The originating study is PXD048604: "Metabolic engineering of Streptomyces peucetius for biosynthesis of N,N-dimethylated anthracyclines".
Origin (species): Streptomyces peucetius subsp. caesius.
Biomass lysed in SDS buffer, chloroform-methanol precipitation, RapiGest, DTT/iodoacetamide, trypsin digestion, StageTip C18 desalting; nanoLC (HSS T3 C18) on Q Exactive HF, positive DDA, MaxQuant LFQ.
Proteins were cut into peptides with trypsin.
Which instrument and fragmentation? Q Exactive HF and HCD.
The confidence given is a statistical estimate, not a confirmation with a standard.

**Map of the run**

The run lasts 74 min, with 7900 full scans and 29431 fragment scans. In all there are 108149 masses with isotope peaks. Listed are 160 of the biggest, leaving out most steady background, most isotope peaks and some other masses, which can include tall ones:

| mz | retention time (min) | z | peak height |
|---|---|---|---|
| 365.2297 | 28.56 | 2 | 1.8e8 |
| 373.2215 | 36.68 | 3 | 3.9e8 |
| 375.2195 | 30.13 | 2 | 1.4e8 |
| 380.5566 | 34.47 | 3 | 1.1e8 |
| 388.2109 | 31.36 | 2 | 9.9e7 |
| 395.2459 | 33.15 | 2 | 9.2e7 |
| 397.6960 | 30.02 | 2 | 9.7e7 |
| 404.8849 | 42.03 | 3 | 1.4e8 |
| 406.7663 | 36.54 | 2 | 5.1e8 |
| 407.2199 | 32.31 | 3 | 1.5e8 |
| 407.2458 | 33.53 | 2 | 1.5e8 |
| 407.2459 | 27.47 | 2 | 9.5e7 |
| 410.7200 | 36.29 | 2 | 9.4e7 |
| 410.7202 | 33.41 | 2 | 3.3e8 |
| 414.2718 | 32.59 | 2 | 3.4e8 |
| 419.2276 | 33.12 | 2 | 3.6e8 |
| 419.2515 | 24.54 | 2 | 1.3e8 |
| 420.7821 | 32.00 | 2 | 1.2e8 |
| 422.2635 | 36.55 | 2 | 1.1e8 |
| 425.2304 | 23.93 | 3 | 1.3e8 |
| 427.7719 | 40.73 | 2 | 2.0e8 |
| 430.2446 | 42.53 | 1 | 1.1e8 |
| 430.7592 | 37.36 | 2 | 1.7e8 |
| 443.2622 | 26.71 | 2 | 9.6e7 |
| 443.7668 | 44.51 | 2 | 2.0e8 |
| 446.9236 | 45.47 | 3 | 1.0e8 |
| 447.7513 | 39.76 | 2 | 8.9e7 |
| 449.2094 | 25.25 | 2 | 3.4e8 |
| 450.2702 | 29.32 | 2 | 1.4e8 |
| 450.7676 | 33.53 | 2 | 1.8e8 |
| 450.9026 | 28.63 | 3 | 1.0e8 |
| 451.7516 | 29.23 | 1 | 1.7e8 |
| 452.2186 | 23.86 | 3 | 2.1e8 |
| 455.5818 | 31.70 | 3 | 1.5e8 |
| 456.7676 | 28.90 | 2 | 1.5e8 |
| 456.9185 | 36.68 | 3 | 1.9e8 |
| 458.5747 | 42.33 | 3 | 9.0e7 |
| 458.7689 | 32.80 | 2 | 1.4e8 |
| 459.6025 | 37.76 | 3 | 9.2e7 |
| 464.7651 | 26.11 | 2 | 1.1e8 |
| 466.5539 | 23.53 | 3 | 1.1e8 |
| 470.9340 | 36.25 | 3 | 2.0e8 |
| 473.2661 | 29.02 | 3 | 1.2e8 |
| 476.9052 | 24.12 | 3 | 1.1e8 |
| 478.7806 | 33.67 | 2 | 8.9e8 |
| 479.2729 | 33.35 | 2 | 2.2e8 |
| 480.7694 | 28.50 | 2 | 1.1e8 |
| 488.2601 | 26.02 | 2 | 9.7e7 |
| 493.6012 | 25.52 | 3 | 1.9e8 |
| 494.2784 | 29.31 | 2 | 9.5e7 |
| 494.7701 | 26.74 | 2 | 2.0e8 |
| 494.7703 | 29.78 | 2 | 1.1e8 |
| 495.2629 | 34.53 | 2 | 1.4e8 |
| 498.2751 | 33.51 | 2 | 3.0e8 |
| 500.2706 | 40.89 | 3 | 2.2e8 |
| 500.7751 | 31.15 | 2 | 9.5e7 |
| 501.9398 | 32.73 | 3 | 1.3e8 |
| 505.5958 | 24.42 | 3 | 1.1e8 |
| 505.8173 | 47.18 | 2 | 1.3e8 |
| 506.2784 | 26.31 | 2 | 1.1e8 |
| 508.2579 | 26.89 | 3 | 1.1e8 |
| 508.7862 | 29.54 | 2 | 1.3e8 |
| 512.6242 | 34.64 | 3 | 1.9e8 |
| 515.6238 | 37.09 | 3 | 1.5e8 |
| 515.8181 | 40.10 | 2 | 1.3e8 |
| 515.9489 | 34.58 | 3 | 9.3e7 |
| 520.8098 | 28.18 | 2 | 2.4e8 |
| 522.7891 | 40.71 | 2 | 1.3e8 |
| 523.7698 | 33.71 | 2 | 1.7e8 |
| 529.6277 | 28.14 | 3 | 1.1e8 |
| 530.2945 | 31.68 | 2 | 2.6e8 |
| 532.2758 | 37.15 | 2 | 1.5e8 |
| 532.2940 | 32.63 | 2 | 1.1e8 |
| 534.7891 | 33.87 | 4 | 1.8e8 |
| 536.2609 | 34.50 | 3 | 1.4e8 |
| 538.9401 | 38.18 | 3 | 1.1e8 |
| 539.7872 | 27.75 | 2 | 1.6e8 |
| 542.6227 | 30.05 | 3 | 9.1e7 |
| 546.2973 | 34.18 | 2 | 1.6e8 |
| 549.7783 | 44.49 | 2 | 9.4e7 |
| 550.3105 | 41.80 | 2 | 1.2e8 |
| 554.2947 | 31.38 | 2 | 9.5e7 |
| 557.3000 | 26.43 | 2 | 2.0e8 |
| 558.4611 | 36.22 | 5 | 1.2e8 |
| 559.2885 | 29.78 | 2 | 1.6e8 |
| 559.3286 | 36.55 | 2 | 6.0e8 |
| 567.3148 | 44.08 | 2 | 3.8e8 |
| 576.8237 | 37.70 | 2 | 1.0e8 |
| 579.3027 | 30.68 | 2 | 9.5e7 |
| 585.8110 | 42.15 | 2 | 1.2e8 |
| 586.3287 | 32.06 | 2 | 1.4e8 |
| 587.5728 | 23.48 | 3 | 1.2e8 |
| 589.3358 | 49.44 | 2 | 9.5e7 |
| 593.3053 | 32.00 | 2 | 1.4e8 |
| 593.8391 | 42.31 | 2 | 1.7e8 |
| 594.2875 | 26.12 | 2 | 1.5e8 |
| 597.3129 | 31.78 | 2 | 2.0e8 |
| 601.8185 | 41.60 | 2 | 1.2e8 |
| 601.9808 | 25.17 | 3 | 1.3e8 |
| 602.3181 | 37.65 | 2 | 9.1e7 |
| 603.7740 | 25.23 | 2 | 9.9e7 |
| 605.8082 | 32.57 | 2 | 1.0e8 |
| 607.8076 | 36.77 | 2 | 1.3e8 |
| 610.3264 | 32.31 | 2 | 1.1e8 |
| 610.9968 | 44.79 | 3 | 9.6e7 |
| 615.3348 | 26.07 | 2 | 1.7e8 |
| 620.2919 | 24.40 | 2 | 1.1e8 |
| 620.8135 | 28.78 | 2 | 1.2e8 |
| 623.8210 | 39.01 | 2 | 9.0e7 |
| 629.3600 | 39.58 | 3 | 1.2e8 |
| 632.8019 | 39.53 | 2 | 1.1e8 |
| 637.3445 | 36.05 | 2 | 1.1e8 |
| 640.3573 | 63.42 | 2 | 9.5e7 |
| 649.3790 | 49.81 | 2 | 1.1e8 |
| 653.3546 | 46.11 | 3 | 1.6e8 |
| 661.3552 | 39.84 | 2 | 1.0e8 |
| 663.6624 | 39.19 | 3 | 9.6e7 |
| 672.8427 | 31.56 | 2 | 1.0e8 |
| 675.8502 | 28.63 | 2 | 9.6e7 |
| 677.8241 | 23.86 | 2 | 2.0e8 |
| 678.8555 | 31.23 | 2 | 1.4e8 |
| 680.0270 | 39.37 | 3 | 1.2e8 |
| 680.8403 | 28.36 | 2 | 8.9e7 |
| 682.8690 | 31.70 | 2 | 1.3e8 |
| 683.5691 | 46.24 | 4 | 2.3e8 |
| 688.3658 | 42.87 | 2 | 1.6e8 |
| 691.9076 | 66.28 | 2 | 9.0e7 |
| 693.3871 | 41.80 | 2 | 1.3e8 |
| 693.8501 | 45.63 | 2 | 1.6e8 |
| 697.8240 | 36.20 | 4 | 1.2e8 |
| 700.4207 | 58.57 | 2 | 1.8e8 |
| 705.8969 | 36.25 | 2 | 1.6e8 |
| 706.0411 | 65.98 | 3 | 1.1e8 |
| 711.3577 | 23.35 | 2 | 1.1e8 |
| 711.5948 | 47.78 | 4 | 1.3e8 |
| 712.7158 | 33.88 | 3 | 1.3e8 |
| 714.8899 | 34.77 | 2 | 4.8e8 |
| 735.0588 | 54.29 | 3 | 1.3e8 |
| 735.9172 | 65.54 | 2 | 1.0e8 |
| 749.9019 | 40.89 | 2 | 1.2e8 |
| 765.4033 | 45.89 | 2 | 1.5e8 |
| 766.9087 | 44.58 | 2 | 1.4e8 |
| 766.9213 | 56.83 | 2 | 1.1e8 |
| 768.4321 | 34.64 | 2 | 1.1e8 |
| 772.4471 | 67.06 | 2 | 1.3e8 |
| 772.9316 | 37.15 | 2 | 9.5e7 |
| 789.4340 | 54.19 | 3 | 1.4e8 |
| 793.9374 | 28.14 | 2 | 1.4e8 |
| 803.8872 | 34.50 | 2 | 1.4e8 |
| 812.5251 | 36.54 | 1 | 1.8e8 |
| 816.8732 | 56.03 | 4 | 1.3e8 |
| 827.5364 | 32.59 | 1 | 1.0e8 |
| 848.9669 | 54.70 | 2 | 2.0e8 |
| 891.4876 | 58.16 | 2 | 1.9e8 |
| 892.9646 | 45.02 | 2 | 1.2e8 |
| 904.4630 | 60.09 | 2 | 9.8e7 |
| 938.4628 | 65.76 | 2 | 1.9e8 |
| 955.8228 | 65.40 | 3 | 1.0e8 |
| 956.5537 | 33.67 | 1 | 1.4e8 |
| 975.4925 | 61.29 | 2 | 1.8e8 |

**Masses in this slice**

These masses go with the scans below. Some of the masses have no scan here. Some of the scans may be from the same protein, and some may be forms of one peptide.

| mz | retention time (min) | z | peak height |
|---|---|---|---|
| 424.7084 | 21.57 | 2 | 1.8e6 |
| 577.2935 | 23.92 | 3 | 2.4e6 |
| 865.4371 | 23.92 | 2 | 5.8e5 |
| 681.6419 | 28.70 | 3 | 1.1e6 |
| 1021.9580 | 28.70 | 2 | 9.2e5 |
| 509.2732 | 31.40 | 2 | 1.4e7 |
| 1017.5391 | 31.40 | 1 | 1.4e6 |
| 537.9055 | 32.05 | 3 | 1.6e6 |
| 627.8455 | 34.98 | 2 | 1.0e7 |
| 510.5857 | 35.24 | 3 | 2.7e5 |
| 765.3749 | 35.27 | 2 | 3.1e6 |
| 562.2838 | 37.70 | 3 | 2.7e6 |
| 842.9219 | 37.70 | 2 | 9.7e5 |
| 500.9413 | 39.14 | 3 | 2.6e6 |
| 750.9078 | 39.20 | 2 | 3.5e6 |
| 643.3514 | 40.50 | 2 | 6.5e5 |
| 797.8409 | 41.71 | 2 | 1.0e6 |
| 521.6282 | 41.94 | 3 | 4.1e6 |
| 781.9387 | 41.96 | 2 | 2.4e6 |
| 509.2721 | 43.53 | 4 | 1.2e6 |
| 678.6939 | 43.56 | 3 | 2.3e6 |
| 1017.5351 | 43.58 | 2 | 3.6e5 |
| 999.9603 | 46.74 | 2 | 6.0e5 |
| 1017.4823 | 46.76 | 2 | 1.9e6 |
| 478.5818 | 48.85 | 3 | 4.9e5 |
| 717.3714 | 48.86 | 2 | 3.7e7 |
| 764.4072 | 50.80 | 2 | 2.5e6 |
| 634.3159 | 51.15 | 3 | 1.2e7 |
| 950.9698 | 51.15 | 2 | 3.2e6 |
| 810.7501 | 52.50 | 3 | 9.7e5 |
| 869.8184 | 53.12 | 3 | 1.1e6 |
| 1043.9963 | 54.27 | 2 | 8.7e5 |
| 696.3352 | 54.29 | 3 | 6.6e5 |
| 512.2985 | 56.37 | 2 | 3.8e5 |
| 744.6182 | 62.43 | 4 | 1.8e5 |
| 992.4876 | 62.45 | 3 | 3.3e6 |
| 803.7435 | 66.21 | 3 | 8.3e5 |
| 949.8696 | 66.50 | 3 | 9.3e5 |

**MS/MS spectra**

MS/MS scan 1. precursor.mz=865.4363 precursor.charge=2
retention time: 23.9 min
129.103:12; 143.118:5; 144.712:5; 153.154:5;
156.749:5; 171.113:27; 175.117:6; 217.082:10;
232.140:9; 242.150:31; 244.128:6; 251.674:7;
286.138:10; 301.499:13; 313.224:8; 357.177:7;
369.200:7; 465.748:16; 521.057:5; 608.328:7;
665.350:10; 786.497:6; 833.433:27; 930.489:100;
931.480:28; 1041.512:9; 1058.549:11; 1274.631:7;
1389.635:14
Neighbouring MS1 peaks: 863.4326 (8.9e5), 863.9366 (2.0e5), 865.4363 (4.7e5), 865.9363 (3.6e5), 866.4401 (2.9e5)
Interpreted peaks:
y1 175.117
y2 232.140
y3 369.200
y6 608.328
y7 665.350
y9 833.433
y10 930.489
y10++ 465.748
y11 1058.549
y13 1274.631
y14 1389.635
b2 171.113
b3 242.150
y11-NH3 1041.512
a2 143.118
internal DT 217.082
internal AVD 286.138
internal AAVD 357.177
Possible peptides:
1. VAAVDTDQPPAGPAAHGR (99%)

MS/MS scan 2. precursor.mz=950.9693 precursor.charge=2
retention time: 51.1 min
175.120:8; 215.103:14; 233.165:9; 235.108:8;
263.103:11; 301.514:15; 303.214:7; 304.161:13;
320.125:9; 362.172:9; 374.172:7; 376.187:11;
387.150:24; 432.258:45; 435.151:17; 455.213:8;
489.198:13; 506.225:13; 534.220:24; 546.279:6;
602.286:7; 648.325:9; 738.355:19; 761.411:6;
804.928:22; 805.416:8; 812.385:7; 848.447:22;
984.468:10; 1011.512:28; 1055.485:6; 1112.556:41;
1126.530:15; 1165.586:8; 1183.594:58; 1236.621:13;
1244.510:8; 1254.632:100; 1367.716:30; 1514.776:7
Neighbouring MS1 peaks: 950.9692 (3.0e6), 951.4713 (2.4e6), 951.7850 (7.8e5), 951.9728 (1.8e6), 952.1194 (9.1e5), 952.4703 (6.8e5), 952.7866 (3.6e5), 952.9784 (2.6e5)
Interpreted peaks:
y2 303.214
y3 432.258
y5 648.325
y6 761.411
y7 848.447
y8 1011.512
y9 1112.556
y10 1183.594
y11 1254.632
y12 1367.716
y13 1514.776
b4 387.150
b5 534.220
y10-H2O 1165.586
y11-H2O 1236.621
a5 506.225
internal DV 215.103
internal DF-CO 235.108
internal DF 263.103
internal VDF 362.172
internal DFI 376.187
Possible peptides:
1. GDVDFIAATYSITDERK (99%)

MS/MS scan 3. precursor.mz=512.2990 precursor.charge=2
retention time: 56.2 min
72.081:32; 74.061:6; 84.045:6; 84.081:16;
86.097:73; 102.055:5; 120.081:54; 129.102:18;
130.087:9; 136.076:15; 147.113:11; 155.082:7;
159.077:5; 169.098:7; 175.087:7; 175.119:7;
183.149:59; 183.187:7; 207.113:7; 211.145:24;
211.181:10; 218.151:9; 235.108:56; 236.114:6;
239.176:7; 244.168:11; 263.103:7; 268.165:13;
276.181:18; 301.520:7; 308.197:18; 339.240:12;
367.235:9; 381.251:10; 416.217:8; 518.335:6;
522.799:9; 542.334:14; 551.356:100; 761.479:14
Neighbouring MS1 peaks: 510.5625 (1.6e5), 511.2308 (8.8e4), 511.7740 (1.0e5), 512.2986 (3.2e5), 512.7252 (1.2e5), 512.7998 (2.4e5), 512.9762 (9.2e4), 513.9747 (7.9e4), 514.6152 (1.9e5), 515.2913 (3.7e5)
Interpreted peaks:
y1 147.113
y2 244.168
y5 551.356
y5++ 276.181
y7++ 381.251
b2 263.103
y1-H2O 129.102
y1-NH3 130.087
y3-H2O 339.240
a2 235.108
internal PL-CO 183.149
internal PL 211.145
internal PLP 308.197
internal PLPPL 518.335
Imm-K-NH3 84.081
Imm-L/I 86.097
Imm-F 120.081
Possible peptides:
1. DFPLPPLPK (95%)

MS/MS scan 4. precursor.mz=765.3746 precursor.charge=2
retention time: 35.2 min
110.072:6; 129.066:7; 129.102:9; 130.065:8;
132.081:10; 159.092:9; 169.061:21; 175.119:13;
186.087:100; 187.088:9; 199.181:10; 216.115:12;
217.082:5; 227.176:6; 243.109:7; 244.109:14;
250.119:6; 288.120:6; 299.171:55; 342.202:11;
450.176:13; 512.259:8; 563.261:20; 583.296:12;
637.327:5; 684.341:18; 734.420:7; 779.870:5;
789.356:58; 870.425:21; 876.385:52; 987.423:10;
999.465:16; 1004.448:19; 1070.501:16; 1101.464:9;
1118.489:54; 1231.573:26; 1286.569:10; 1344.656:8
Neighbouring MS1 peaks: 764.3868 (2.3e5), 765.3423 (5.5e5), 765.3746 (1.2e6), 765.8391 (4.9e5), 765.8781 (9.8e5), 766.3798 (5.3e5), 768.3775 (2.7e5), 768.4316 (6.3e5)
Interpreted peaks:
y3 450.176
y4 563.261
y6 789.356
y7 876.385
y8 1004.448
y9 1118.489
y10 1231.573
y11 1344.656
b2 186.087
b3 299.171
y8-NH3 987.423
y9-NH3 1101.464
b2-NH3 169.061
b6-NH3 637.327
internal LL-CO 199.181
internal LL 227.176
internal NQ 243.109
Possible peptides:
1. GQLLNQSPELRDC(+57.02) (99%)
Likely interfering peptide: GWSEAEWTAAHER [z=2] - y1 175.119, b2 244.109, y4 512.259, y5 583.296, y6 684.341, y7 870.425, y8 999.465, y9 1070.501, y11 1286.569

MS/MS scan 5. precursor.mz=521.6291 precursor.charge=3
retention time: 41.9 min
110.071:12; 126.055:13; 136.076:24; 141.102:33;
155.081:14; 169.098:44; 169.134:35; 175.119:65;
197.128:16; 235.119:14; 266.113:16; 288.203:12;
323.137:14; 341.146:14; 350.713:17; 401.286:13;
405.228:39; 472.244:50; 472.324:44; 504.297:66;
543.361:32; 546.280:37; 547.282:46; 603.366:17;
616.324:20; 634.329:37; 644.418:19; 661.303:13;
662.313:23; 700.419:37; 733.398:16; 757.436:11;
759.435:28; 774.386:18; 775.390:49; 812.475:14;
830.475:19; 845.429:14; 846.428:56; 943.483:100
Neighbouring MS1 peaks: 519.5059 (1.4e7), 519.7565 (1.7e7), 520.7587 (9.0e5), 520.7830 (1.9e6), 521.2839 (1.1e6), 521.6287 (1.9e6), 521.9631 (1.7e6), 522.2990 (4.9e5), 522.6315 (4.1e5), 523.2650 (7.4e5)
Interpreted peaks:
y1 175.119
y2 288.203
y3 401.286
y4 472.324
y5 543.361
y7 759.435
y8 830.475
b2 235.119
b6 634.329
b7 733.398
b11++ 546.280
b6-H2O 616.324
Imm-H 110.071
Possible peptides:
1. HPQVTAVADTAALIR (99%)

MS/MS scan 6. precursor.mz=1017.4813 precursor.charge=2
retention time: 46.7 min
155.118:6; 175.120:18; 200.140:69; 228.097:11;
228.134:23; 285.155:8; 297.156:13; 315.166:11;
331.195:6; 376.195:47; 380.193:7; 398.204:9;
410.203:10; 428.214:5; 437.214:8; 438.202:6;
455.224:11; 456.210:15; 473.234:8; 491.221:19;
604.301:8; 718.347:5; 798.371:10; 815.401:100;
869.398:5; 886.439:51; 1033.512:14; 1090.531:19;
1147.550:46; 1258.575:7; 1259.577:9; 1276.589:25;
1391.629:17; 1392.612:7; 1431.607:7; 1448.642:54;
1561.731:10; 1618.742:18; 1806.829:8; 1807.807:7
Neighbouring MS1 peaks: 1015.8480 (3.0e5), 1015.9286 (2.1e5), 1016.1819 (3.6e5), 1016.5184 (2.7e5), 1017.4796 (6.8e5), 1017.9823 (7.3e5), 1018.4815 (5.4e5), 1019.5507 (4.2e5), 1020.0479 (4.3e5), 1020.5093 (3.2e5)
Interpreted peaks:
y1 175.120
y3 376.195
y4 491.221
y5 604.301
y6 718.347
y7 815.401
y8 886.439
y9 1033.512
y10 1090.531
y11 1147.550
y12 1276.589
y13 1391.629
y14 1448.642
y15 1561.731
y16 1618.742
y18 1806.829
b2 228.134
b3 315.166
b5 473.234
y7-NH3 798.371
y12-H2O 1258.575
y12-NH3 1259.577
y14-NH3 1431.607
b3-H2O 297.156
b4-H2O 398.204
b5-H2O 455.224
b9-H2O 869.398
a2 200.140
Possible peptides:
1. (+57.02)-GLSTGLGDEGGFAPNLDSNR (60%)
2. other (40%)

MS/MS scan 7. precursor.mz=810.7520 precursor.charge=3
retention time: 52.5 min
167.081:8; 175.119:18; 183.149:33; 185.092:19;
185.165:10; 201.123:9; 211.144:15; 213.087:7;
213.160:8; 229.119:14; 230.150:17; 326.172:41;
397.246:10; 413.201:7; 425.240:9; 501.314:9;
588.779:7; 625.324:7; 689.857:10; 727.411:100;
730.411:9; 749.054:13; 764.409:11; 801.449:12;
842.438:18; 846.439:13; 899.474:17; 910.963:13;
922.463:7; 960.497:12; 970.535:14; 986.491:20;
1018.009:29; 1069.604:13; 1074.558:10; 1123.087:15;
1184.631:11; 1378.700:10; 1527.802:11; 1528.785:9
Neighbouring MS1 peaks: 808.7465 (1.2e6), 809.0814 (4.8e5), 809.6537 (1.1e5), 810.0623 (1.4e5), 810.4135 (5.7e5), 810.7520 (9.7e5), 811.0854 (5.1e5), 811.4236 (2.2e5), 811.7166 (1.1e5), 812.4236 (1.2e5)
Interpreted peaks:
y1 175.119
y6 730.411
y7 801.449
y14 1527.802
y14++ 764.409
y18++ 986.491
b2 229.119
a2 201.123
Possible peptides:
1. VETKPDMTPVSEADKAAEELIR selected as M+1 (90%)

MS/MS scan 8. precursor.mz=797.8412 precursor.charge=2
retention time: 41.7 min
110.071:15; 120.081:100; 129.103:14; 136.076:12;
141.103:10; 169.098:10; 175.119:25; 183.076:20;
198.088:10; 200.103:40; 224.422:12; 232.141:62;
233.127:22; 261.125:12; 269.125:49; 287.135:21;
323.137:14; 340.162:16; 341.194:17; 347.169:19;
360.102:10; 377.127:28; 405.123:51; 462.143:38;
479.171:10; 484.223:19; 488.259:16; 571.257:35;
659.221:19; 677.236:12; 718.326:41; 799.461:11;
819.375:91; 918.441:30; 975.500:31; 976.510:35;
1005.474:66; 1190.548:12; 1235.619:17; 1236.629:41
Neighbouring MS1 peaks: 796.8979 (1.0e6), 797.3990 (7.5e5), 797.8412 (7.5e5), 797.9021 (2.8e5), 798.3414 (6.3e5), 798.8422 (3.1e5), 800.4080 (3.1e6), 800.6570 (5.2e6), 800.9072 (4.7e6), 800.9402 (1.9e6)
Interpreted peaks:
y1 175.119
y2 232.141
y3 347.169
y4 484.223
y5 571.257
y6 718.326
y7 819.375
y8 918.441
y9 1005.474
y11 1190.548
b3 405.123
b4 462.143
b6 677.236
b6-H2O 659.221
a3 377.127
Imm-H 110.071
Imm-F 120.081
Possible peptides:
1. C(+57.02)N(-17.03)FGQSVTFSHDGR (75%)
2. other (25%)

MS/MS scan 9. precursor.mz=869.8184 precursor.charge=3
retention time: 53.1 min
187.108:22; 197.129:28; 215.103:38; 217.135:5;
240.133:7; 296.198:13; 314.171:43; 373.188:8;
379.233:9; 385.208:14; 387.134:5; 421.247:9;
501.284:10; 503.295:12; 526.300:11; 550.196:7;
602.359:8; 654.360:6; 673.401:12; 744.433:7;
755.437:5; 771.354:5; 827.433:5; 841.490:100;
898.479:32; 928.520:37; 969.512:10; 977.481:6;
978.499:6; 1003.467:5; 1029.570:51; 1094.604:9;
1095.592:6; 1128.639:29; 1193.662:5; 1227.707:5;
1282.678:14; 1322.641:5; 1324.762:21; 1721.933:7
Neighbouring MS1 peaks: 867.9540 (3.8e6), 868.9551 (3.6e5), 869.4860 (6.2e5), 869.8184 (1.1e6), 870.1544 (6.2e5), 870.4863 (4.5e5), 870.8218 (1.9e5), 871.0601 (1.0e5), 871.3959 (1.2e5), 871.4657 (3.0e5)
Interpreted peaks:
y5 503.295
y6 602.359
y7 673.401
y8 744.433
y9 841.490
y9++ 421.247
y10 928.520
y11 1029.570
y12 1128.639
y13 1227.707
y14 1324.762
b2 215.103
b3 314.171
b4 385.208
b14 1282.678
a2 187.108
internal PV 197.129
internal AAP 240.133
internal PVV 296.198
internal APFG 373.188
internal PFGAK 501.284
Possible peptides:
1. DVVAPFGAKPASAAPVVTSPAAVASAVR selected as M+1 (99%)

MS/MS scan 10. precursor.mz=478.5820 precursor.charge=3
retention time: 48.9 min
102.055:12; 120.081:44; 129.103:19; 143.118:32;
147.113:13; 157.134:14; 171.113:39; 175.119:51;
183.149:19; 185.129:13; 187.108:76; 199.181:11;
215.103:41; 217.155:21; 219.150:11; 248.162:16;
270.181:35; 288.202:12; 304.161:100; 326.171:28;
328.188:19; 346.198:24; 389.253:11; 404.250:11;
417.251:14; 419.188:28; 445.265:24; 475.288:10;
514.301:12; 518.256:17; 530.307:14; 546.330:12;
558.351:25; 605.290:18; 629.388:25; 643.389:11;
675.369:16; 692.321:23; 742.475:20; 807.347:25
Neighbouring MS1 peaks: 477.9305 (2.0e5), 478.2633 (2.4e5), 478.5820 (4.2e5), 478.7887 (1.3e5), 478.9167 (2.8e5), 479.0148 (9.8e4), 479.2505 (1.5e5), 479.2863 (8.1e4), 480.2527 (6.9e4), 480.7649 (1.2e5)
Interpreted peaks:
y1 175.119
y2 304.161
y3 419.188
y4 518.256
y5 605.290
y6 692.321
y7 807.347
b2 171.113
b3 270.181
b4 417.251
b5 514.301
a2 143.118
a4 389.253
internal SV 187.108
internal VD 215.103
internal PLD 326.171
Imm-E 102.055
Imm-F 120.081
Possible peptides:
1. VAVFPLDSSVDER (99%)

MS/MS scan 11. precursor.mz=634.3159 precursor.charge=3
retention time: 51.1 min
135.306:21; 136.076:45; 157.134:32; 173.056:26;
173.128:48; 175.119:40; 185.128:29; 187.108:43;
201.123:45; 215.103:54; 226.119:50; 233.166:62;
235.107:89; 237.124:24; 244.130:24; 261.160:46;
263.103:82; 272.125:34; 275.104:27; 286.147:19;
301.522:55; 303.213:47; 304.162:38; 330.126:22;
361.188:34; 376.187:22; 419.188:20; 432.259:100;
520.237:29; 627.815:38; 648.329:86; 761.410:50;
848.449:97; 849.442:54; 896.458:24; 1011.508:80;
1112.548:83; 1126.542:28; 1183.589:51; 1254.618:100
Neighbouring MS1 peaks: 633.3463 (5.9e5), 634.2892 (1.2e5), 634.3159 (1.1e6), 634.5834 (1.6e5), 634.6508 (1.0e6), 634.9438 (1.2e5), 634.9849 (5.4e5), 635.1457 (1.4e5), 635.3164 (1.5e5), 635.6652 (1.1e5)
The same neutral mass as scan 2, in a different charge state and at about the same time. Recurring here: that scan's y3, y5, y6, y7, y8, y9, y10 and y11.
Interpreted peaks:
y2 303.213
y3 432.259
y5 648.329
y6 761.410
y7 848.449
y8 1011.508
y9 1112.548
y10 1183.589
y11 1254.618
y11++ 627.815
b2 173.056
b3 272.125
a3 244.130
internal IA-CO 157.134
internal SI-CO 173.128
internal IA 185.128
internal DV-CO 187.108
internal SI 201.123
internal DV 215.103
internal FI-CO 233.166
internal DF-CO 235.107
internal FI 261.160
internal DF 263.103
internal DVD 330.126
internal DFI 376.187
Imm-Y 136.076
Possible peptides:
1. GDVDFIAATYSITDERK (99%)

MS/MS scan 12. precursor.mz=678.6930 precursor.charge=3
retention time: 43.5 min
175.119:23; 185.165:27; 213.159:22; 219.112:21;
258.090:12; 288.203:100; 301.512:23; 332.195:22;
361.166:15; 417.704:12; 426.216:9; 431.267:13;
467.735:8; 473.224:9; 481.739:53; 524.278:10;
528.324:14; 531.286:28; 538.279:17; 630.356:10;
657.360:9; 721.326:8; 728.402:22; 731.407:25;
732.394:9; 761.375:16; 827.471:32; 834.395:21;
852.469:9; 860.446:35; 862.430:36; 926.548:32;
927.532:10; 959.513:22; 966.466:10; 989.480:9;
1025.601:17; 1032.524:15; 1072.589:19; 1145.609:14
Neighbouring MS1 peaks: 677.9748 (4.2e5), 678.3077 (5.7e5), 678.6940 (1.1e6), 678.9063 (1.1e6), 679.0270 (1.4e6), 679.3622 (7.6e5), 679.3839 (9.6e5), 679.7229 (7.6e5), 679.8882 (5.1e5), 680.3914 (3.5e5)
Interpreted peaks:
y1 175.119
y2 288.203
y5 531.286
y6 630.356
y7 731.407
y8 860.446
y9 959.513
y10 1072.589
b6 721.326
b6++ 361.166
b7++ 417.704
b8++ 481.739
b9++ 538.279
b8-NH3++ 473.224
internal LV-CO 185.165
internal LV 213.159
Possible peptides:
1. KPENDHLQLVETVGADIR (99%)

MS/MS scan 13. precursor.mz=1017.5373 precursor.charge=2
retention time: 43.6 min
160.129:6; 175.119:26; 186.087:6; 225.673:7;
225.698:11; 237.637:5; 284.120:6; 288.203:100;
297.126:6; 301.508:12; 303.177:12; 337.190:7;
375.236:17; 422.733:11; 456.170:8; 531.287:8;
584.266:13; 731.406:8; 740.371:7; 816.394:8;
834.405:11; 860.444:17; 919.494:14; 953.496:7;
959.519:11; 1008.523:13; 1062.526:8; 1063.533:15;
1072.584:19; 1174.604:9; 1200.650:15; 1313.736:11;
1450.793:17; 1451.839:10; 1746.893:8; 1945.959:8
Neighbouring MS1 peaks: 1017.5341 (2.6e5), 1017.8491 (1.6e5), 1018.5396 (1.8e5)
The same neutral mass as scan 12, at another charge and at about the same time. The peaks in common include scan 12's y1, y2, y5, y7, y8, y9 and y10.
Interpreted peaks:
y1 175.119
y2 288.203
y5 531.287
y7 731.406
y8 860.444
y9 959.519
y10 1072.584
y11 1200.650
y12 1313.736
y13 1450.793
y17++ 953.496
b5 584.266
b7 834.405
b10 1174.604
b16 1746.893
b3-H2O 337.190
b7-H2O 816.394
precursor-H2O++ 1008.523
internal PEND 456.170
Possible peptides:
1. KPENDHLQLVETVGADIR (99%)

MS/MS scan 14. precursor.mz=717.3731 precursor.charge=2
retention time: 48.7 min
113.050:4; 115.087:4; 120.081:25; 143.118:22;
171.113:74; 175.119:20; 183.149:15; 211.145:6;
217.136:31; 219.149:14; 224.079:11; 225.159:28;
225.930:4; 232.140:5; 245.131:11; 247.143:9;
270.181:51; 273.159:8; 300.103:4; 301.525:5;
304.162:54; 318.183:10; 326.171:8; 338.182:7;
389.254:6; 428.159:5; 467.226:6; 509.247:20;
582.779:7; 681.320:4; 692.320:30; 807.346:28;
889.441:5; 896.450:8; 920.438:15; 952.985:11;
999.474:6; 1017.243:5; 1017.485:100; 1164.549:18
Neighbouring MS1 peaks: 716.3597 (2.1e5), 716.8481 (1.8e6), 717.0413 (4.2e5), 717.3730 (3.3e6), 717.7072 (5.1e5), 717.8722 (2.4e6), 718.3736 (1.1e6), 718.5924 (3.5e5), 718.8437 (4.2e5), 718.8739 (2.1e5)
Same neutral mass as scan 10, in a different charge state and at about the same time. The peaks in common include scan 10's b2, b3, y1, y2, y6 and y7.
Interpreted peaks:
y1 175.119
y2 304.162
y6 692.320
y7 807.346
y8 920.438
y9 1017.485
y9++ 509.247
y10 1164.549
y10++ 582.779
b2 171.113
b3 270.181
y9-H2O 999.474
a2 143.118
internal PL-CO 183.149
internal PL 211.145
internal VF-CO 219.149
internal VF 247.143
internal AVF 318.183
internal PLD 326.171
Imm-F 120.081
Possible peptides:
1. VAVFPLDSSVDER (90%)

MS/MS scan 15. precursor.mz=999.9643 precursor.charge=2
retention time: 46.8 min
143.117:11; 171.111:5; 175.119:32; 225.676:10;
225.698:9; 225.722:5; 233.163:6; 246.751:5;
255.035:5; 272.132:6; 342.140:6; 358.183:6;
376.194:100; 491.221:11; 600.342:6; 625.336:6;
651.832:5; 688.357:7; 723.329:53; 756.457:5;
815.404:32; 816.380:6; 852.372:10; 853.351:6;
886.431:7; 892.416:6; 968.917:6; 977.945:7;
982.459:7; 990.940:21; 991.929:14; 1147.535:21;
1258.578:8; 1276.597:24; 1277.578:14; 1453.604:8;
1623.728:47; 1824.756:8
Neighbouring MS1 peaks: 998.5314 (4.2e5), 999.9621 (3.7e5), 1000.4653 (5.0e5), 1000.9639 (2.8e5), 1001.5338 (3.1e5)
Interpreted peaks:
y1 175.119
y3 376.194
y4 491.221
y7 815.404
y8 886.431
y12 1276.597
b2 171.111
b8 723.329
b9 852.372
b17 1623.728
y2-NH3 272.132
y3-H2O 358.183
y12-H2O 1258.578
y14-NH3 1453.604
a2 143.117
Possible peptides:
1. GLSTGLGDEGGFAPNLDSNR with a sodium ion in place of a proton (+21.982 Da); the site is not settled (40%)
2. other (60%)

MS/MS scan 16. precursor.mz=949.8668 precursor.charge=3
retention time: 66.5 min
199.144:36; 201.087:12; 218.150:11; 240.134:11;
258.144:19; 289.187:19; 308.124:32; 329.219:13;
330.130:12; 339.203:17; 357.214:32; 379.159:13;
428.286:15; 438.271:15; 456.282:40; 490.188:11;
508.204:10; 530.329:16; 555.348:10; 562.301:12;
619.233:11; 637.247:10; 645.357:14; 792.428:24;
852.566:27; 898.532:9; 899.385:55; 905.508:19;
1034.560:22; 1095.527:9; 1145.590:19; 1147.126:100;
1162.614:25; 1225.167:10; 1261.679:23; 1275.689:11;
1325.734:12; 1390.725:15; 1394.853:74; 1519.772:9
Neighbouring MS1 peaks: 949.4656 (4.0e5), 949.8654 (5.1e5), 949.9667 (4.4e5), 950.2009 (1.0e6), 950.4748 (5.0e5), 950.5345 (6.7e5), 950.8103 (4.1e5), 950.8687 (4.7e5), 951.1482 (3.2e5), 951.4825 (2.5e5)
Interpreted peaks:
y8 852.566
y13 1394.853
y19++ 1034.560
y22++ 1147.126
y24++ 1225.167
y25++ 1275.689
b2 199.144
b5 456.282
b6 555.348
b5-H2O 438.271
a5 428.286
internal VTG-H2O 240.134
internal VTG 258.144
internal QLP 339.203
internal VVTG 357.214
Possible peptides:
1. VVVTGVPGATGDREDPGFQLPLGLLALR (90%)
Likely interfering peptide: SGYAEEVQELFDQLAAK [z=2] - y2 218.150, y3 289.187, b3 308.124, b4 379.159, b5 508.204, y5 530.329, b6 637.247, y6 645.357, y7 792.428, y8 905.508, y10 1162.614, y11 1261.679, y12 1390.725, y13 1519.772

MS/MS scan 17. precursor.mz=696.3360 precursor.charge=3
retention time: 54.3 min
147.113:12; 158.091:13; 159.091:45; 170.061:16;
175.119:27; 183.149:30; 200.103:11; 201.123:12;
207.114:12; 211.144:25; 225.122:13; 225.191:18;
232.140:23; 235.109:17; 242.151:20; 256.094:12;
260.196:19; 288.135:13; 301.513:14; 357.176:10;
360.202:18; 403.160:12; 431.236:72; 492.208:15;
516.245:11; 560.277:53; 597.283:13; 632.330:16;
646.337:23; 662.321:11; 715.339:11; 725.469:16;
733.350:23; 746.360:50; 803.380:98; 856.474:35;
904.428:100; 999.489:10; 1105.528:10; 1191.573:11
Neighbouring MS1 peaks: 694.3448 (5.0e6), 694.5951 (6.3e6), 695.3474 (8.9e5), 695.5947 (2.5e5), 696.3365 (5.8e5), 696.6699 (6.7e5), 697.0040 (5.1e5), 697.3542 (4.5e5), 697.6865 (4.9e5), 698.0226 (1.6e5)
Interpreted peaks:
y1 175.119
y2 232.140
y3 360.202
y4 431.236
y5 560.277
y6 746.360
y7 803.380
y8 904.428
y11 1191.573
b2 242.151
b3 357.176
b6 662.321
b7 733.350
y1-NH3 158.091
y9-H2O 999.489
b2-NH3 225.122
b7-H2O 715.339
internal AQ 200.103
internal SL 201.123
internal SF-CO 207.114
internal SF 235.109
Imm-W 159.091
Possible peptides:
1. IQDASFAYSSLTGWEAQGR (99%)

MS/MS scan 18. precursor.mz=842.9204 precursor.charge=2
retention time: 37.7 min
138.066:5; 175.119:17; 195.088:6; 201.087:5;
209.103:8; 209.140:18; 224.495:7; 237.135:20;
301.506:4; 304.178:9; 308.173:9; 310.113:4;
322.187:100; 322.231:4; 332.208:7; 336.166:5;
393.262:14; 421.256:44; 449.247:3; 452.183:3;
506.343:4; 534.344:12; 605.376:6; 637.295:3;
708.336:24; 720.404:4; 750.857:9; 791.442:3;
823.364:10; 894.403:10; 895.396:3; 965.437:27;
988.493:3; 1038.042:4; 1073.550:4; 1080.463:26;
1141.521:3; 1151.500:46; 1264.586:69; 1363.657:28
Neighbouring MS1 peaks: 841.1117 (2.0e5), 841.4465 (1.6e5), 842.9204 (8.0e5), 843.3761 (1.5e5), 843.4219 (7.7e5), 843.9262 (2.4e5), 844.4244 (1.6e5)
Interpreted peaks:
y1 175.119
y5 637.295
y6 708.336
y7 823.364
y8 894.403
y9 965.437
y10 1080.463
y11 1151.500
y12 1264.586
y13 1363.657
y14++ 750.857
b3 322.187
b4 421.256
b5 534.344
b6 605.376
b7 720.404
b8 791.442
b3-H2O 304.178
a4 393.262
a5 506.343
internal AH 209.103
internal HV-CO 209.140
internal HV 237.135
internal AHV 308.173
Possible peptides:
1. LAHVLADAADATTMER (99%)

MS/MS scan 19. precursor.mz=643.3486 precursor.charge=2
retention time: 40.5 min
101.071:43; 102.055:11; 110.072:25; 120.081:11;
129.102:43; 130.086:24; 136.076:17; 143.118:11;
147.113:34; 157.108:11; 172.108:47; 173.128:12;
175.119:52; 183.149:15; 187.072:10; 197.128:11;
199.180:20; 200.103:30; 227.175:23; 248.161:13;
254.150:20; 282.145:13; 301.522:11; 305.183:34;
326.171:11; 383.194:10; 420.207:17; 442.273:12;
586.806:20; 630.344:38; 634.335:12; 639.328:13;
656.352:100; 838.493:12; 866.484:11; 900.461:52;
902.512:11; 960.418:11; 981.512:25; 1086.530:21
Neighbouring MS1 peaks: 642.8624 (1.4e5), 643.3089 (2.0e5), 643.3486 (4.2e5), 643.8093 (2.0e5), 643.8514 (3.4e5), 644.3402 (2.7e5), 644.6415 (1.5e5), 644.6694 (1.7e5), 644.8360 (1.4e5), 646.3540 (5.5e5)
Interpreted peaks:
y1 147.113
y2 248.161
y3 305.183
y4 420.207
y6 630.344
b5 656.352
b7 866.484
b8 981.512
y1-H2O 129.102
y1-NH3 130.086
b5-NH3 639.328
a7 838.493
precursor-H2O++ 634.335
internal DPI 326.171
internal PIDG 383.194
Possible peptides:
1. RWVVDPIDGTK (99%)

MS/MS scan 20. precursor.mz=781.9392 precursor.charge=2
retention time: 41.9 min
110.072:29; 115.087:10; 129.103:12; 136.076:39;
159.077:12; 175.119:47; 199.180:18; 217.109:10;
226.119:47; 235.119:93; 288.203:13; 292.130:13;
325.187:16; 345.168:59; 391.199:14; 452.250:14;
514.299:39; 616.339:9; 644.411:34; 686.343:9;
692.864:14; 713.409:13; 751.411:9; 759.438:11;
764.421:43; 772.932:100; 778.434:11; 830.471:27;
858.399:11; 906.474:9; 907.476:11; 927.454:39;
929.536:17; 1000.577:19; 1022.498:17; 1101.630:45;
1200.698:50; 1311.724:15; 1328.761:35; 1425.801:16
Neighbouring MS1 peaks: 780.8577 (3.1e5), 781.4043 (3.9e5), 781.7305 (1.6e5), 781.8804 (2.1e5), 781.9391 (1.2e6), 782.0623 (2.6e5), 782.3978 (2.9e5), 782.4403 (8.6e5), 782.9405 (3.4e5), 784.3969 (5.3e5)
Same neutral mass as scan 5, in a different charge state and at about the same time. Recurring here: scan 5's b2, y1, y2, y7 and y8.
Interpreted peaks:
y1 175.119
y2 288.203
y6 644.411
y7 759.438
y8 830.471
y9 929.536
y10 1000.577
y11 1101.630
y12 1200.698
y13 1328.761
y14 1425.801
y14++ 713.409
b2 235.119
y13-NH3 1311.724
b2-H2O 217.109
b3-H2O 345.168
precursor-H2O++ 772.932
internal PQ 226.119
internal PQV 325.187
Imm-H 110.072
Possible peptides:
1. HPQVTAVADTAALIR (99%)

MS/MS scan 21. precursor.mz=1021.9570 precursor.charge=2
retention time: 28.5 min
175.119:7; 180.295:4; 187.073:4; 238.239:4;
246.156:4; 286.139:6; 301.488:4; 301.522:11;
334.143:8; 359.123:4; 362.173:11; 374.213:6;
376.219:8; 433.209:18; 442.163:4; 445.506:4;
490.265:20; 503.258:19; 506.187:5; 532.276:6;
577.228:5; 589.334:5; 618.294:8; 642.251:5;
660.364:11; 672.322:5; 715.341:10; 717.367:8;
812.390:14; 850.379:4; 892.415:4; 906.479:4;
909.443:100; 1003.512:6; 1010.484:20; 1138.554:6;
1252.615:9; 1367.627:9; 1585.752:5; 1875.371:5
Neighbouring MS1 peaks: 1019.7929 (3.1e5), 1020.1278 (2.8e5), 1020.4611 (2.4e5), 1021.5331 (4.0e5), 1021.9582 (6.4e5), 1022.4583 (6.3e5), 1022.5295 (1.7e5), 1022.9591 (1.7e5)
Interpreted peaks:
y1 175.119
y2 246.156
y3 374.213
y4 503.258
y5 618.294
y6 715.341
y7 812.390
y8 909.443
y9 1010.484
y10 1138.554
y11 1252.615
y12 1367.627
y14 1585.752
y8-NH3 892.415
internal GE 187.073
internal GEF 334.143
internal DGGE 359.123
Possible peptides:
1. VDGGEFADNQTPPPDEQAR (99%)

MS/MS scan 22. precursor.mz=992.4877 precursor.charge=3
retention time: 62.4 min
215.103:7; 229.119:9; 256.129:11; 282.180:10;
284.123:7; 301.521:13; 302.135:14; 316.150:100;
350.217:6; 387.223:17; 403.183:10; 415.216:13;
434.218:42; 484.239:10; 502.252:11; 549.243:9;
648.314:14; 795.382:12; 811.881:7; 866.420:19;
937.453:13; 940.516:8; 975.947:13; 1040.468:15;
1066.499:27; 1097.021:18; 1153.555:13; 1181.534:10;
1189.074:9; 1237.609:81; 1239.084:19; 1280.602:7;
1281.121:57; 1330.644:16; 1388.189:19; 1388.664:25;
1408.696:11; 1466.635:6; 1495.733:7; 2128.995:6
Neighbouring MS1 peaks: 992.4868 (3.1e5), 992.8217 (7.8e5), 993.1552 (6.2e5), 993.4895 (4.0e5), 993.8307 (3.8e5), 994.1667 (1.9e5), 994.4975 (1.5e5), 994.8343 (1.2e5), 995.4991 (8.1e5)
Interpreted peaks:
y3 434.218
y4 549.243
y5 648.314
y6 795.382
y7 866.420
y8 937.453
y9 1066.499
y10 1181.534
y11 1280.602
y13 1466.635
y14++ 811.881
y17++ 975.947
y18++ 1040.468
y19++ 1097.021
y20++ 1153.555
y21++ 1189.074
y22++ 1237.609
y23++ 1281.121
y24++ 1330.644
y25++ 1388.189
b3 316.150
b4 415.216
b5 502.252
b5-H2O 484.239
a4 387.223
internal DV 215.103
internal LD 229.119
internal SPA 256.129
internal PAL 282.180
internal DVS-H2O 284.123
internal DVS 302.135
Possible peptides:
1. SLDVSPALLEQAERGEVDEAAFVDC(+57.02)VR (99%)

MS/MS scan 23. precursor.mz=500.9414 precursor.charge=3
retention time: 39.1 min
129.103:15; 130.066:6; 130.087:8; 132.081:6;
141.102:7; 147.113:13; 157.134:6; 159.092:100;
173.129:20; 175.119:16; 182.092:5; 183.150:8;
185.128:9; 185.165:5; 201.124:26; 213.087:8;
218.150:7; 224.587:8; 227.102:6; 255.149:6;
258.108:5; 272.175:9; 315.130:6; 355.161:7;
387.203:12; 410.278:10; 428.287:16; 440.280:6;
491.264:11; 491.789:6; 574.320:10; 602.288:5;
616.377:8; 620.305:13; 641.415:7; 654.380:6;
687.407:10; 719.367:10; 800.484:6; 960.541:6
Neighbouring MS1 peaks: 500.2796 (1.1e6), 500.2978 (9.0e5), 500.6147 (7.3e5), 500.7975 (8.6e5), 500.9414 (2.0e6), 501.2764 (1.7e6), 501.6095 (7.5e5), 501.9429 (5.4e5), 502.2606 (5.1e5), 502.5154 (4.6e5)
Interpreted peaks:
y1 147.113
y2 218.150
y4 491.264
y5 620.305
y6 719.367
b4 428.287
b6 654.380
y1-H2O 129.103
y1-NH3 130.087
y2-NH3 201.124
y3-NH3 387.203
y5-H2O 602.288
b4-H2O 410.278
internal PE 227.102
internal EQ 258.108
internal PEQ 355.161
Imm-W 159.092
Possible peptides:
1. KVVTPEQVESWAK (99%)

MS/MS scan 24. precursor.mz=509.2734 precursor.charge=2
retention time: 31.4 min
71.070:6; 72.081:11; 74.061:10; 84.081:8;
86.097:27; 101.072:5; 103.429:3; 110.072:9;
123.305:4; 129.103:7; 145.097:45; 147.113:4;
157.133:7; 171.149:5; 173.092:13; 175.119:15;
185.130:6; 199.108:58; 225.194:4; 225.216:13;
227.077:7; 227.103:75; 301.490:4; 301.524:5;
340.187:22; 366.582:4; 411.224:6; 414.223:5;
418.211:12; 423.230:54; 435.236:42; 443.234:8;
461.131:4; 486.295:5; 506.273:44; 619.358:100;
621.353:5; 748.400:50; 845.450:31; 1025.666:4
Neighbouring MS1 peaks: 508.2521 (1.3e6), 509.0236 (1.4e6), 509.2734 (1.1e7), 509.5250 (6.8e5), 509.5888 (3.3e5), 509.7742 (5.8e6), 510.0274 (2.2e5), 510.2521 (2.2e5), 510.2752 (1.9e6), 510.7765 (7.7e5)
Interpreted peaks:
y1 175.119
y3 435.236
y4 506.273
y5 619.358
y6 748.400
y7 845.450
y7++ 423.230
b2 173.092
y3-NH3 418.211
y7-H2O++ 414.223
a1 74.061
a2 145.097
internal LA-CO 157.133
internal LA 185.130
internal PE-CO 199.108
internal PE 227.103
internal PEL 340.187
internal APEL 411.224
Imm-L/I 86.097
Possible peptides:
1. TAPELAPYR (99%)

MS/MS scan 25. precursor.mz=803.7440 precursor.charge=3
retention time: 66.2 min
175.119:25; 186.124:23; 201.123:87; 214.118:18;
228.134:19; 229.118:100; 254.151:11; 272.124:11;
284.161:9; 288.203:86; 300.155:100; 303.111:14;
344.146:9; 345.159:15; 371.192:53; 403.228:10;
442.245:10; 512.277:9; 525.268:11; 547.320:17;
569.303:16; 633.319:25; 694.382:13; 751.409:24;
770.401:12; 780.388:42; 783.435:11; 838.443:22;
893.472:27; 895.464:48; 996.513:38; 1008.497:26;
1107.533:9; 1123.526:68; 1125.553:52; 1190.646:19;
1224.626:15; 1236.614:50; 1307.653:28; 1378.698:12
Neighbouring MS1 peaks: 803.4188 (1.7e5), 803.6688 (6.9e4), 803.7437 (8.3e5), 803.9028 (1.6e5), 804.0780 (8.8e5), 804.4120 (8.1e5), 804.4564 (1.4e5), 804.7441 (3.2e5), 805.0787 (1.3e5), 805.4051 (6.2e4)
Interpreted peaks:
y1 175.119
y5 547.320
y6 694.382
y7 751.409
y8 838.443
y9 895.464
y10 996.513
y11 1125.553
y12 1224.626
b2 228.134
b8 770.401
y11-H2O 1107.533
internal DGV 272.124
internal C(+57.02)AA 303.111
internal IC(+57.02)A 345.159
Possible peptides:
1. VQDGVATVIC(+57.02)AAVETGSGFSTLAR (90%)
Likely interfering peptide: DLAALDDLFTEDIR [z=2] - b2 229.118, y2 288.203, b3 300.155, b4 371.192, y3 403.228, y5 633.319, y6 780.388, y7 893.472, y8 1008.497, y9 1123.526, y10 1236.614, y11 1307.653

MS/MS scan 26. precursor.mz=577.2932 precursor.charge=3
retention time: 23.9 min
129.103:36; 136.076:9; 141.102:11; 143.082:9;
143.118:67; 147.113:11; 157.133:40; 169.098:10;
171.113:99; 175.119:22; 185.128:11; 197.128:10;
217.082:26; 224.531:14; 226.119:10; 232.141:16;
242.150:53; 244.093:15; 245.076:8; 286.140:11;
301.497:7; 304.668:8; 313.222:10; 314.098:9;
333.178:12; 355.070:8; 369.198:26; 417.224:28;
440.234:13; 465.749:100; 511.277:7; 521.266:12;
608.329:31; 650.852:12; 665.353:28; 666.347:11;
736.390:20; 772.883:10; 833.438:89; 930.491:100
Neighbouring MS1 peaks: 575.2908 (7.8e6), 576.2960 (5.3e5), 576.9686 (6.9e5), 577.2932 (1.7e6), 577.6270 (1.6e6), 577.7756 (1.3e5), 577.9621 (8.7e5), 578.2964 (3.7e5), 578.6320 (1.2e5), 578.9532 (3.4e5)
The same neutral mass as scan 1, at another charge and at about the same time. Recurring here: scan 1's y1, y2, y3, y6, y7, y9, y10 and y10++.
Interpreted peaks:
y1 175.119
y2 232.141
y3 369.198
y4 440.234
y5 511.277
y6 608.329
y6++ 304.668
y7 665.353
y7++ 333.178
y8 736.390
y9 833.438
y9++ 417.224
y10 930.491
y10++ 465.749
b2 171.113
b3 242.150
y11-NH3++ 521.266
a2 143.118
internal PA-CO 141.102
internal AA 143.082
internal PA 169.098
internal DT 217.082
internal QP 226.119
internal DQ 244.093
internal AVD 286.140
Possible peptides:
1. VAAVDTDQPPAGPAAHGR (99%)

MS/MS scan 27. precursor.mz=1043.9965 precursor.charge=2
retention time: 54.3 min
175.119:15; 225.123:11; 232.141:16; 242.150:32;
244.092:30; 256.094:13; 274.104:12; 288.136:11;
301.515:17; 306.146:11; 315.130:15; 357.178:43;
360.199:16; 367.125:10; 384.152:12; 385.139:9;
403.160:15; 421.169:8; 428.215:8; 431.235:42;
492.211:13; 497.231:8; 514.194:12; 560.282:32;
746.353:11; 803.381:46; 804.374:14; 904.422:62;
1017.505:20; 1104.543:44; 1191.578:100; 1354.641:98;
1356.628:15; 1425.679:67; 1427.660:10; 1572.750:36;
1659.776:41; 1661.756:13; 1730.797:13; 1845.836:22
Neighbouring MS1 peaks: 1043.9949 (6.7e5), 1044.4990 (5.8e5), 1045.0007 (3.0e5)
Same neutral mass as scan 17, at another charge and at about the same time. The peaks in common include scan 17's y2, y3, y4, y5, y6, y7, y8 and y11.
Interpreted peaks:
y1 175.119
y2 232.141
y3 360.199
y4 431.235
y5 560.282
y6 746.353
y7 803.381
y8 904.422
y9 1017.505
y10 1104.543
y11 1191.578
y12 1354.641
y13 1425.679
y14 1572.750
y15 1659.776
y17 1845.836
b2 242.150
b3 357.178
b4 428.215
b2-NH3 225.123
b5-H2O 497.231
internal QD 244.092
internal DAS-H2O 256.094
internal DAS 274.104
internal ASF-H2O 288.136
internal ASF 306.146
internal QDA 315.130
internal DASF 421.169
Possible peptides:
1. IQDASFAYSSLTGWEAQGR (99%)

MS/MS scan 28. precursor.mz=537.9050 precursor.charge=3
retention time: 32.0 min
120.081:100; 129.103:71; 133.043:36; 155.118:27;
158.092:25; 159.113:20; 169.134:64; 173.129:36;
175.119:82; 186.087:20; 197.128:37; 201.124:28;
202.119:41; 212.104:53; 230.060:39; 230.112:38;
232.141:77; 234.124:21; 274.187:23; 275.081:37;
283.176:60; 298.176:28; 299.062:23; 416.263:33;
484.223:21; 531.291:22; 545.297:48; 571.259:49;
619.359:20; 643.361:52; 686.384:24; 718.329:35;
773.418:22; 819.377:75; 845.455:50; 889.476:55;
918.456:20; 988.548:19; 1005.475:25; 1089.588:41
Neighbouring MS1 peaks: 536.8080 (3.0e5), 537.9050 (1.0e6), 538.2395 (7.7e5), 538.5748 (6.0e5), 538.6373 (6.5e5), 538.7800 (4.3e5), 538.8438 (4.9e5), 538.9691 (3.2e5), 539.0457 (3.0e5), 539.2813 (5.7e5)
Interpreted peaks:
y1 175.119
y2 232.141
y4 484.223
y5 571.259
y6 718.329
y7 819.377
y9 1005.475
b2 275.081
y1-NH3 158.092
a1 133.043
Imm-F 120.081
Possible peptides:
1. C(+57.02)NFGQSVTFSHDGR (99%)
Likely interfering peptide: AGTVPVTVTEKDGALR [z=3] - b3 230.112, y4 416.263, y5 531.291, y8 889.476, y9 988.548, y10 1089.588

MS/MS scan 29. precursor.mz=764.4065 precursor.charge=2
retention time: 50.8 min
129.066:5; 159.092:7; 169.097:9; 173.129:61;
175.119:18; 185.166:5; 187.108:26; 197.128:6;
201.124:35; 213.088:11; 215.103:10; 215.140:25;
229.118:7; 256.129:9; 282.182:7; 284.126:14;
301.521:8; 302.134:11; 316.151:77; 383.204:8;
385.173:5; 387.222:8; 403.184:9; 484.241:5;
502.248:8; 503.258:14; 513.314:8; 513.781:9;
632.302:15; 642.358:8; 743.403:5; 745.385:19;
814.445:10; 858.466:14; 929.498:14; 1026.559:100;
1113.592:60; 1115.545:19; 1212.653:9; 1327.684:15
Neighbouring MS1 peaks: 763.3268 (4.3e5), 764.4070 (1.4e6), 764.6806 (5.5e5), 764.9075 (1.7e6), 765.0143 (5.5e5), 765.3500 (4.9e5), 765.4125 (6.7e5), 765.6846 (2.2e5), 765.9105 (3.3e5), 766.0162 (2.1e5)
Against scan 22, this peptide measures about 1447.64 Da lighter. The peaks in common include scan 22's b3 and b5. Shifted by that mass, divided by the ion's charge: scan 22's y22++ to 513.781 (y9++ here).
Interpreted peaks:
y1 175.119
y4 503.258
y5 632.302
y6 745.385
y7 858.466
y8 929.498
y9 1026.559
y9++ 513.781
y10 1113.592
y11 1212.653
y12 1327.684
b2 201.124
b3 316.151
b5 502.248
b5-H2O 484.241
a2 173.129
internal PA 169.097
internal VS 187.108
internal DV 215.103
internal LD 229.118
internal SPA 256.129
internal PAL 282.182
internal DVS-H2O 284.126
internal DVS 302.134
Possible peptides:
1. SLDVSPALLEQAER (99%)

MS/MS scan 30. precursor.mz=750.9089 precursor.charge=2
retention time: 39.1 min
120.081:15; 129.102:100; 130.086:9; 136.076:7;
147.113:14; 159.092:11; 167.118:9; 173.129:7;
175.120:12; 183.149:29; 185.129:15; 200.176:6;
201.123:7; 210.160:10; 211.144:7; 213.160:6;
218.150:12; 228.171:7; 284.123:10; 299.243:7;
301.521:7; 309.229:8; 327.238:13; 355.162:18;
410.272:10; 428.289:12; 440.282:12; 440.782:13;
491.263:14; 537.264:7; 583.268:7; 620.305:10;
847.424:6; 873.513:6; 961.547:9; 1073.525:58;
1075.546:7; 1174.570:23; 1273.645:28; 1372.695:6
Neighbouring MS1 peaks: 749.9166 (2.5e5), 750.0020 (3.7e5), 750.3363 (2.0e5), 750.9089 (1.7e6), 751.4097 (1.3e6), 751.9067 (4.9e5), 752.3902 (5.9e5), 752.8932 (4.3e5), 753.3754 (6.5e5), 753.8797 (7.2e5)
The same neutral mass as scan 23, in a different charge state and at about the same time. Shared peaks include that scan's b4, y1, y2, y4 and y5.
Interpreted peaks:
y1 147.113
y2 218.150
y4 491.263
y5 620.305
y7 847.424
y9 1073.525
y9++ 537.264
y10 1174.570
y11 1273.645
y12 1372.695
b2 228.171
b3 327.238
b4 428.289
y1-H2O 129.102
y1-NH3 130.086
y2-NH3 201.123
b2-H2O 210.160
b2-NH3 211.144
b3-H2O 309.229
b4-H2O 410.272
a2 200.176
a3 299.243
internal PEQ 355.162
internal PEQVE 583.268
Imm-W 159.092
Possible peptides:
1. KVVTPEQVESWAK (99%)

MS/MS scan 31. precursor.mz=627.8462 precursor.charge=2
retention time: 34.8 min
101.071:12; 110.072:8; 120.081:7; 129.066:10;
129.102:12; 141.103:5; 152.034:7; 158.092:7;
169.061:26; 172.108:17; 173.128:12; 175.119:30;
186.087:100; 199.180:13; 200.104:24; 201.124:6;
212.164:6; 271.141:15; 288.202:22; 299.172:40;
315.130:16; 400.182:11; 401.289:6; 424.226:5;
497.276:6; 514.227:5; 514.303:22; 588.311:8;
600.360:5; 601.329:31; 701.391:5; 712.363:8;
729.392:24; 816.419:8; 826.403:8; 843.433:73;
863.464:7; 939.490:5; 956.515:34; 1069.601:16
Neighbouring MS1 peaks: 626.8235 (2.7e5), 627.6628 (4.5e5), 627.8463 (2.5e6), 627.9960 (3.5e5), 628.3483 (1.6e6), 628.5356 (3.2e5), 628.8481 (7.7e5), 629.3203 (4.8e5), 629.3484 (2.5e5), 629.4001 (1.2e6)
Against scan 4, the neutral mass is about 275.06 Da lighter. Recurring here: that scan's b2 and b3. Shifted by that mass: that scan's y3 to 175.119 (y1 here), y4 to 288.202 (y2 here), y6 to 514.303 (y4 here), y7 to 601.329 (y5 here), y8 to 729.392 (y6 here).
Interpreted peaks:
y1 175.119
y2 288.202
y4 514.303
y5 601.329
y6 729.392
y7 843.433
y8 956.515
y9 1069.601
b2 186.087
b3 299.172
y4-NH3 497.276
y6-NH3 712.363
y7-NH3 826.403
y8-NH3 939.490
b2-NH3 169.061
a2 158.092
Imm-Q 101.071
Possible peptides:
1. GQLLNQSPELR (99%)

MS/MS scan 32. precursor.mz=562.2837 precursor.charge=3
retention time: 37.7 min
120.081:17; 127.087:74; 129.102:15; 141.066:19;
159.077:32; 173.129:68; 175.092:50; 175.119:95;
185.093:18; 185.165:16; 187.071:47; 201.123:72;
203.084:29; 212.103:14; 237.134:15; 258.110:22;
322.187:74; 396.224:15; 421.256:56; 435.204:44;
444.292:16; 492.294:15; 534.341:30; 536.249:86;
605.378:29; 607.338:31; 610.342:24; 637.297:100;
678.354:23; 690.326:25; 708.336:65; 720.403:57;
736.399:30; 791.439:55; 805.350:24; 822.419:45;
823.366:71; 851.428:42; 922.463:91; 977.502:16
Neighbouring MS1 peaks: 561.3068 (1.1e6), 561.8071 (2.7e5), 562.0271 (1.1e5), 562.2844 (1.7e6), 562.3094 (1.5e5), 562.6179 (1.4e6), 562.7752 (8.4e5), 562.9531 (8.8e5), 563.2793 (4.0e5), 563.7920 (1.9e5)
The same neutral mass as scan 18, at another charge and at about the same time. Recurring here: scan 18's b5, b6, b7, b8, y1, y5, y6 and y7.
Interpreted peaks:
y1 175.119
y3 435.204
y4 536.249
y5 637.297
y6 708.336
y7 823.366
b3 322.187
b4 421.256
b5 534.341
b6 605.378
b7 720.403
b8 791.439
b8++ 396.224
b10 977.502
y6-H2O 690.326
y7-H2O 805.350
internal AD-CO 159.077
internal AD 187.071
internal HV 237.134
internal ADA 258.110
Possible peptides:
1. LAHVLADAADATTMER (99%)
Likely interfering peptide: AMADEYGVLR [z=2] - b2 203.084, y4 444.292, y6 736.399, y7 851.428, y8 922.463

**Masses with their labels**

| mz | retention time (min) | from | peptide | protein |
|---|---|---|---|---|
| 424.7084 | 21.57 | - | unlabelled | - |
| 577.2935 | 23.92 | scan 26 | VAAVDTDQPPAGPAAHGR | Molybdopterin-dependent oxidoreductase (A0ABY6IHM3) |
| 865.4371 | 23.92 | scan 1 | VAAVDTDQPPAGPAAHGR | Molybdopterin-dependent oxidoreductase (A0ABY6IHM3) |
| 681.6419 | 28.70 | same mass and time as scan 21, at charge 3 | VDGGEFADNQTPPPDEQAR | SCO5389 family protein (A0ABY6IER8) |
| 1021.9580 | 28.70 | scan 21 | VDGGEFADNQTPPPDEQAR | SCO5389 family protein (A0ABY6IER8) |
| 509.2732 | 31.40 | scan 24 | TAPELAPYR | YciI family protein (A0ABY6IFC5) |
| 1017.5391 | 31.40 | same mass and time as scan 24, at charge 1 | TAPELAPYR | YciI family protein (A0ABY6IFC5) |
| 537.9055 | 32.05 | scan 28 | C(+57.02)NFGQSVTFSHDGR | Ferric nitrobindin-like protein (A0ABY6I7N0) |
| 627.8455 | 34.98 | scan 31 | GQLLNQSPELR | SCO5389 family protein (A0ABY6IER8) |
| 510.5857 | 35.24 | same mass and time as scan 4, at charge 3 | GQLLNQSPELRDC(+57.02) | SCO5389 family protein (A0ABY6IER8) |
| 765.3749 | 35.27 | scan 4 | GQLLNQSPELRDC(+57.02) | SCO5389 family protein (A0ABY6IER8) |
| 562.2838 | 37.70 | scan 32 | LAHVLADAADATTMER | hisN |
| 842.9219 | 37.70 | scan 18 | LAHVLADAADATTMER | hisN |
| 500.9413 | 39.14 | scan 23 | KVVTPEQVESWAK | Ferric nitrobindin-like protein (A0ABY6I7N0) |
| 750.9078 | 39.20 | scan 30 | KVVTPEQVESWAK | Ferric nitrobindin-like protein (A0ABY6I7N0) |
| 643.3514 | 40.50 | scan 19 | RWVVDPIDGTK | hisN |
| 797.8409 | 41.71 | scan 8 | C(+57.02)N(-17.03)FGQSVTFSHDGR (uncertain) | Ferric nitrobindin-like protein (A0ABY6I7N0), if the peptide is right |
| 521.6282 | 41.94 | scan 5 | HPQVTAVADTAALIR | - |
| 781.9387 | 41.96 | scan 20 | HPQVTAVADTAALIR | - |
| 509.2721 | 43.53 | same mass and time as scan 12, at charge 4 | KPENDHLQLVETVGADIR | - |
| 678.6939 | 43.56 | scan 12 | KPENDHLQLVETVGADIR | - |
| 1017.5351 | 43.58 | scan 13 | KPENDHLQLVETVGADIR | - |
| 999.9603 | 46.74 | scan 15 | GLSTGLGDEGGFAPNLDSNR + a sodium ion in place of a proton (+21.982 Da) (site open) (only a guess) | - |
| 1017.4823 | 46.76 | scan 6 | (+57.02)-GLSTGLGDEGGFAPNLDSNR (uncertain) | - |
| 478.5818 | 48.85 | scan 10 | VAVFPLDSSVDER | SCO5389 family protein (A0ABY6IER8) |
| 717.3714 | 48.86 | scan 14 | VAVFPLDSSVDER | SCO5389 family protein (A0ABY6IER8) |
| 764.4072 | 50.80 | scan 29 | SLDVSPALLEQAER | SCO5389 family protein (A0ABY6IER8) |
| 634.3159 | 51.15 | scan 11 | GDVDFIAATYSITDERK | - |
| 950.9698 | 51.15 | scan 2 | GDVDFIAATYSITDERK | - |
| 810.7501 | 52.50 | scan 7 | VETKPDMTPVSEADKAAEELIR selected as M+1 | hisN |
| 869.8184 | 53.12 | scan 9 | DVVAPFGAKPASAAPVVTSPAAVASAVR selected as M+1 | Molybdopterin-dependent oxidoreductase (A0ABY6IHM3) |
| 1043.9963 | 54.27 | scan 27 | IQDASFAYSSLTGWEAQGR | hisN |
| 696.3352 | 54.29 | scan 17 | IQDASFAYSSLTGWEAQGR | hisN |
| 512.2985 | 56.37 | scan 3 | DFPLPPLPK | Molybdopterin-dependent oxidoreductase (A0ABY6IHM3) |
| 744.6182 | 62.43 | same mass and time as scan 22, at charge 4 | SLDVSPALLEQAERGEVDEAAFVDC(+57.02)VR | SCO5389 family protein (A0ABY6IER8) |
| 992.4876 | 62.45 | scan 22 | SLDVSPALLEQAERGEVDEAAFVDC(+57.02)VR | SCO5389 family protein (A0ABY6IER8) |
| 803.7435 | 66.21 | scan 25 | VQDGVATVIC(+57.02)AAVETGSGFSTLAR | Molybdopterin-dependent oxidoreductase (A0ABY6IHM3) |
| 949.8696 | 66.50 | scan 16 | VVVTGVPGATGDREDPGFQLPLGLLALR | Molybdopterin-dependent oxidoreductase (A0ABY6IHM3) |

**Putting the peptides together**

- Scans 1, 3, 9, 16, 25 and 26: 5 peptides of Molybdopterin-dependent oxidoreductase (OGH68_13400, A0ABY6IHM3). These scans cover residues 234-261, 417-425, 476-499, 513-530 and 712-739 of its 762 residues.
- Scans 4, 10, 14, 21, 22, 29 and 31: 6 peptides of SCO5389 family protein (OGH68_25140, A0ABY6IER8). These scans cover residues 2-28, 47-65, 97-109 and 118-130 of its 130 residues.
- Scans 7, 17, 18, 19, 27 and 32: 4 peptides of Histidinol-phosphatase (hisN, A0ABY6IBB6). These scans cover residues 10-25, 33-54, 80-90 and 157-175 of its 266 residues.
- Scans 23, 28 and 30: 2 peptides of Ferric nitrobindin-like protein (OGH68_16850, A0ABY6I7N0). These scans cover residues 36-49 and 164-176 of its 190 residues. Scan 8 may belong here too.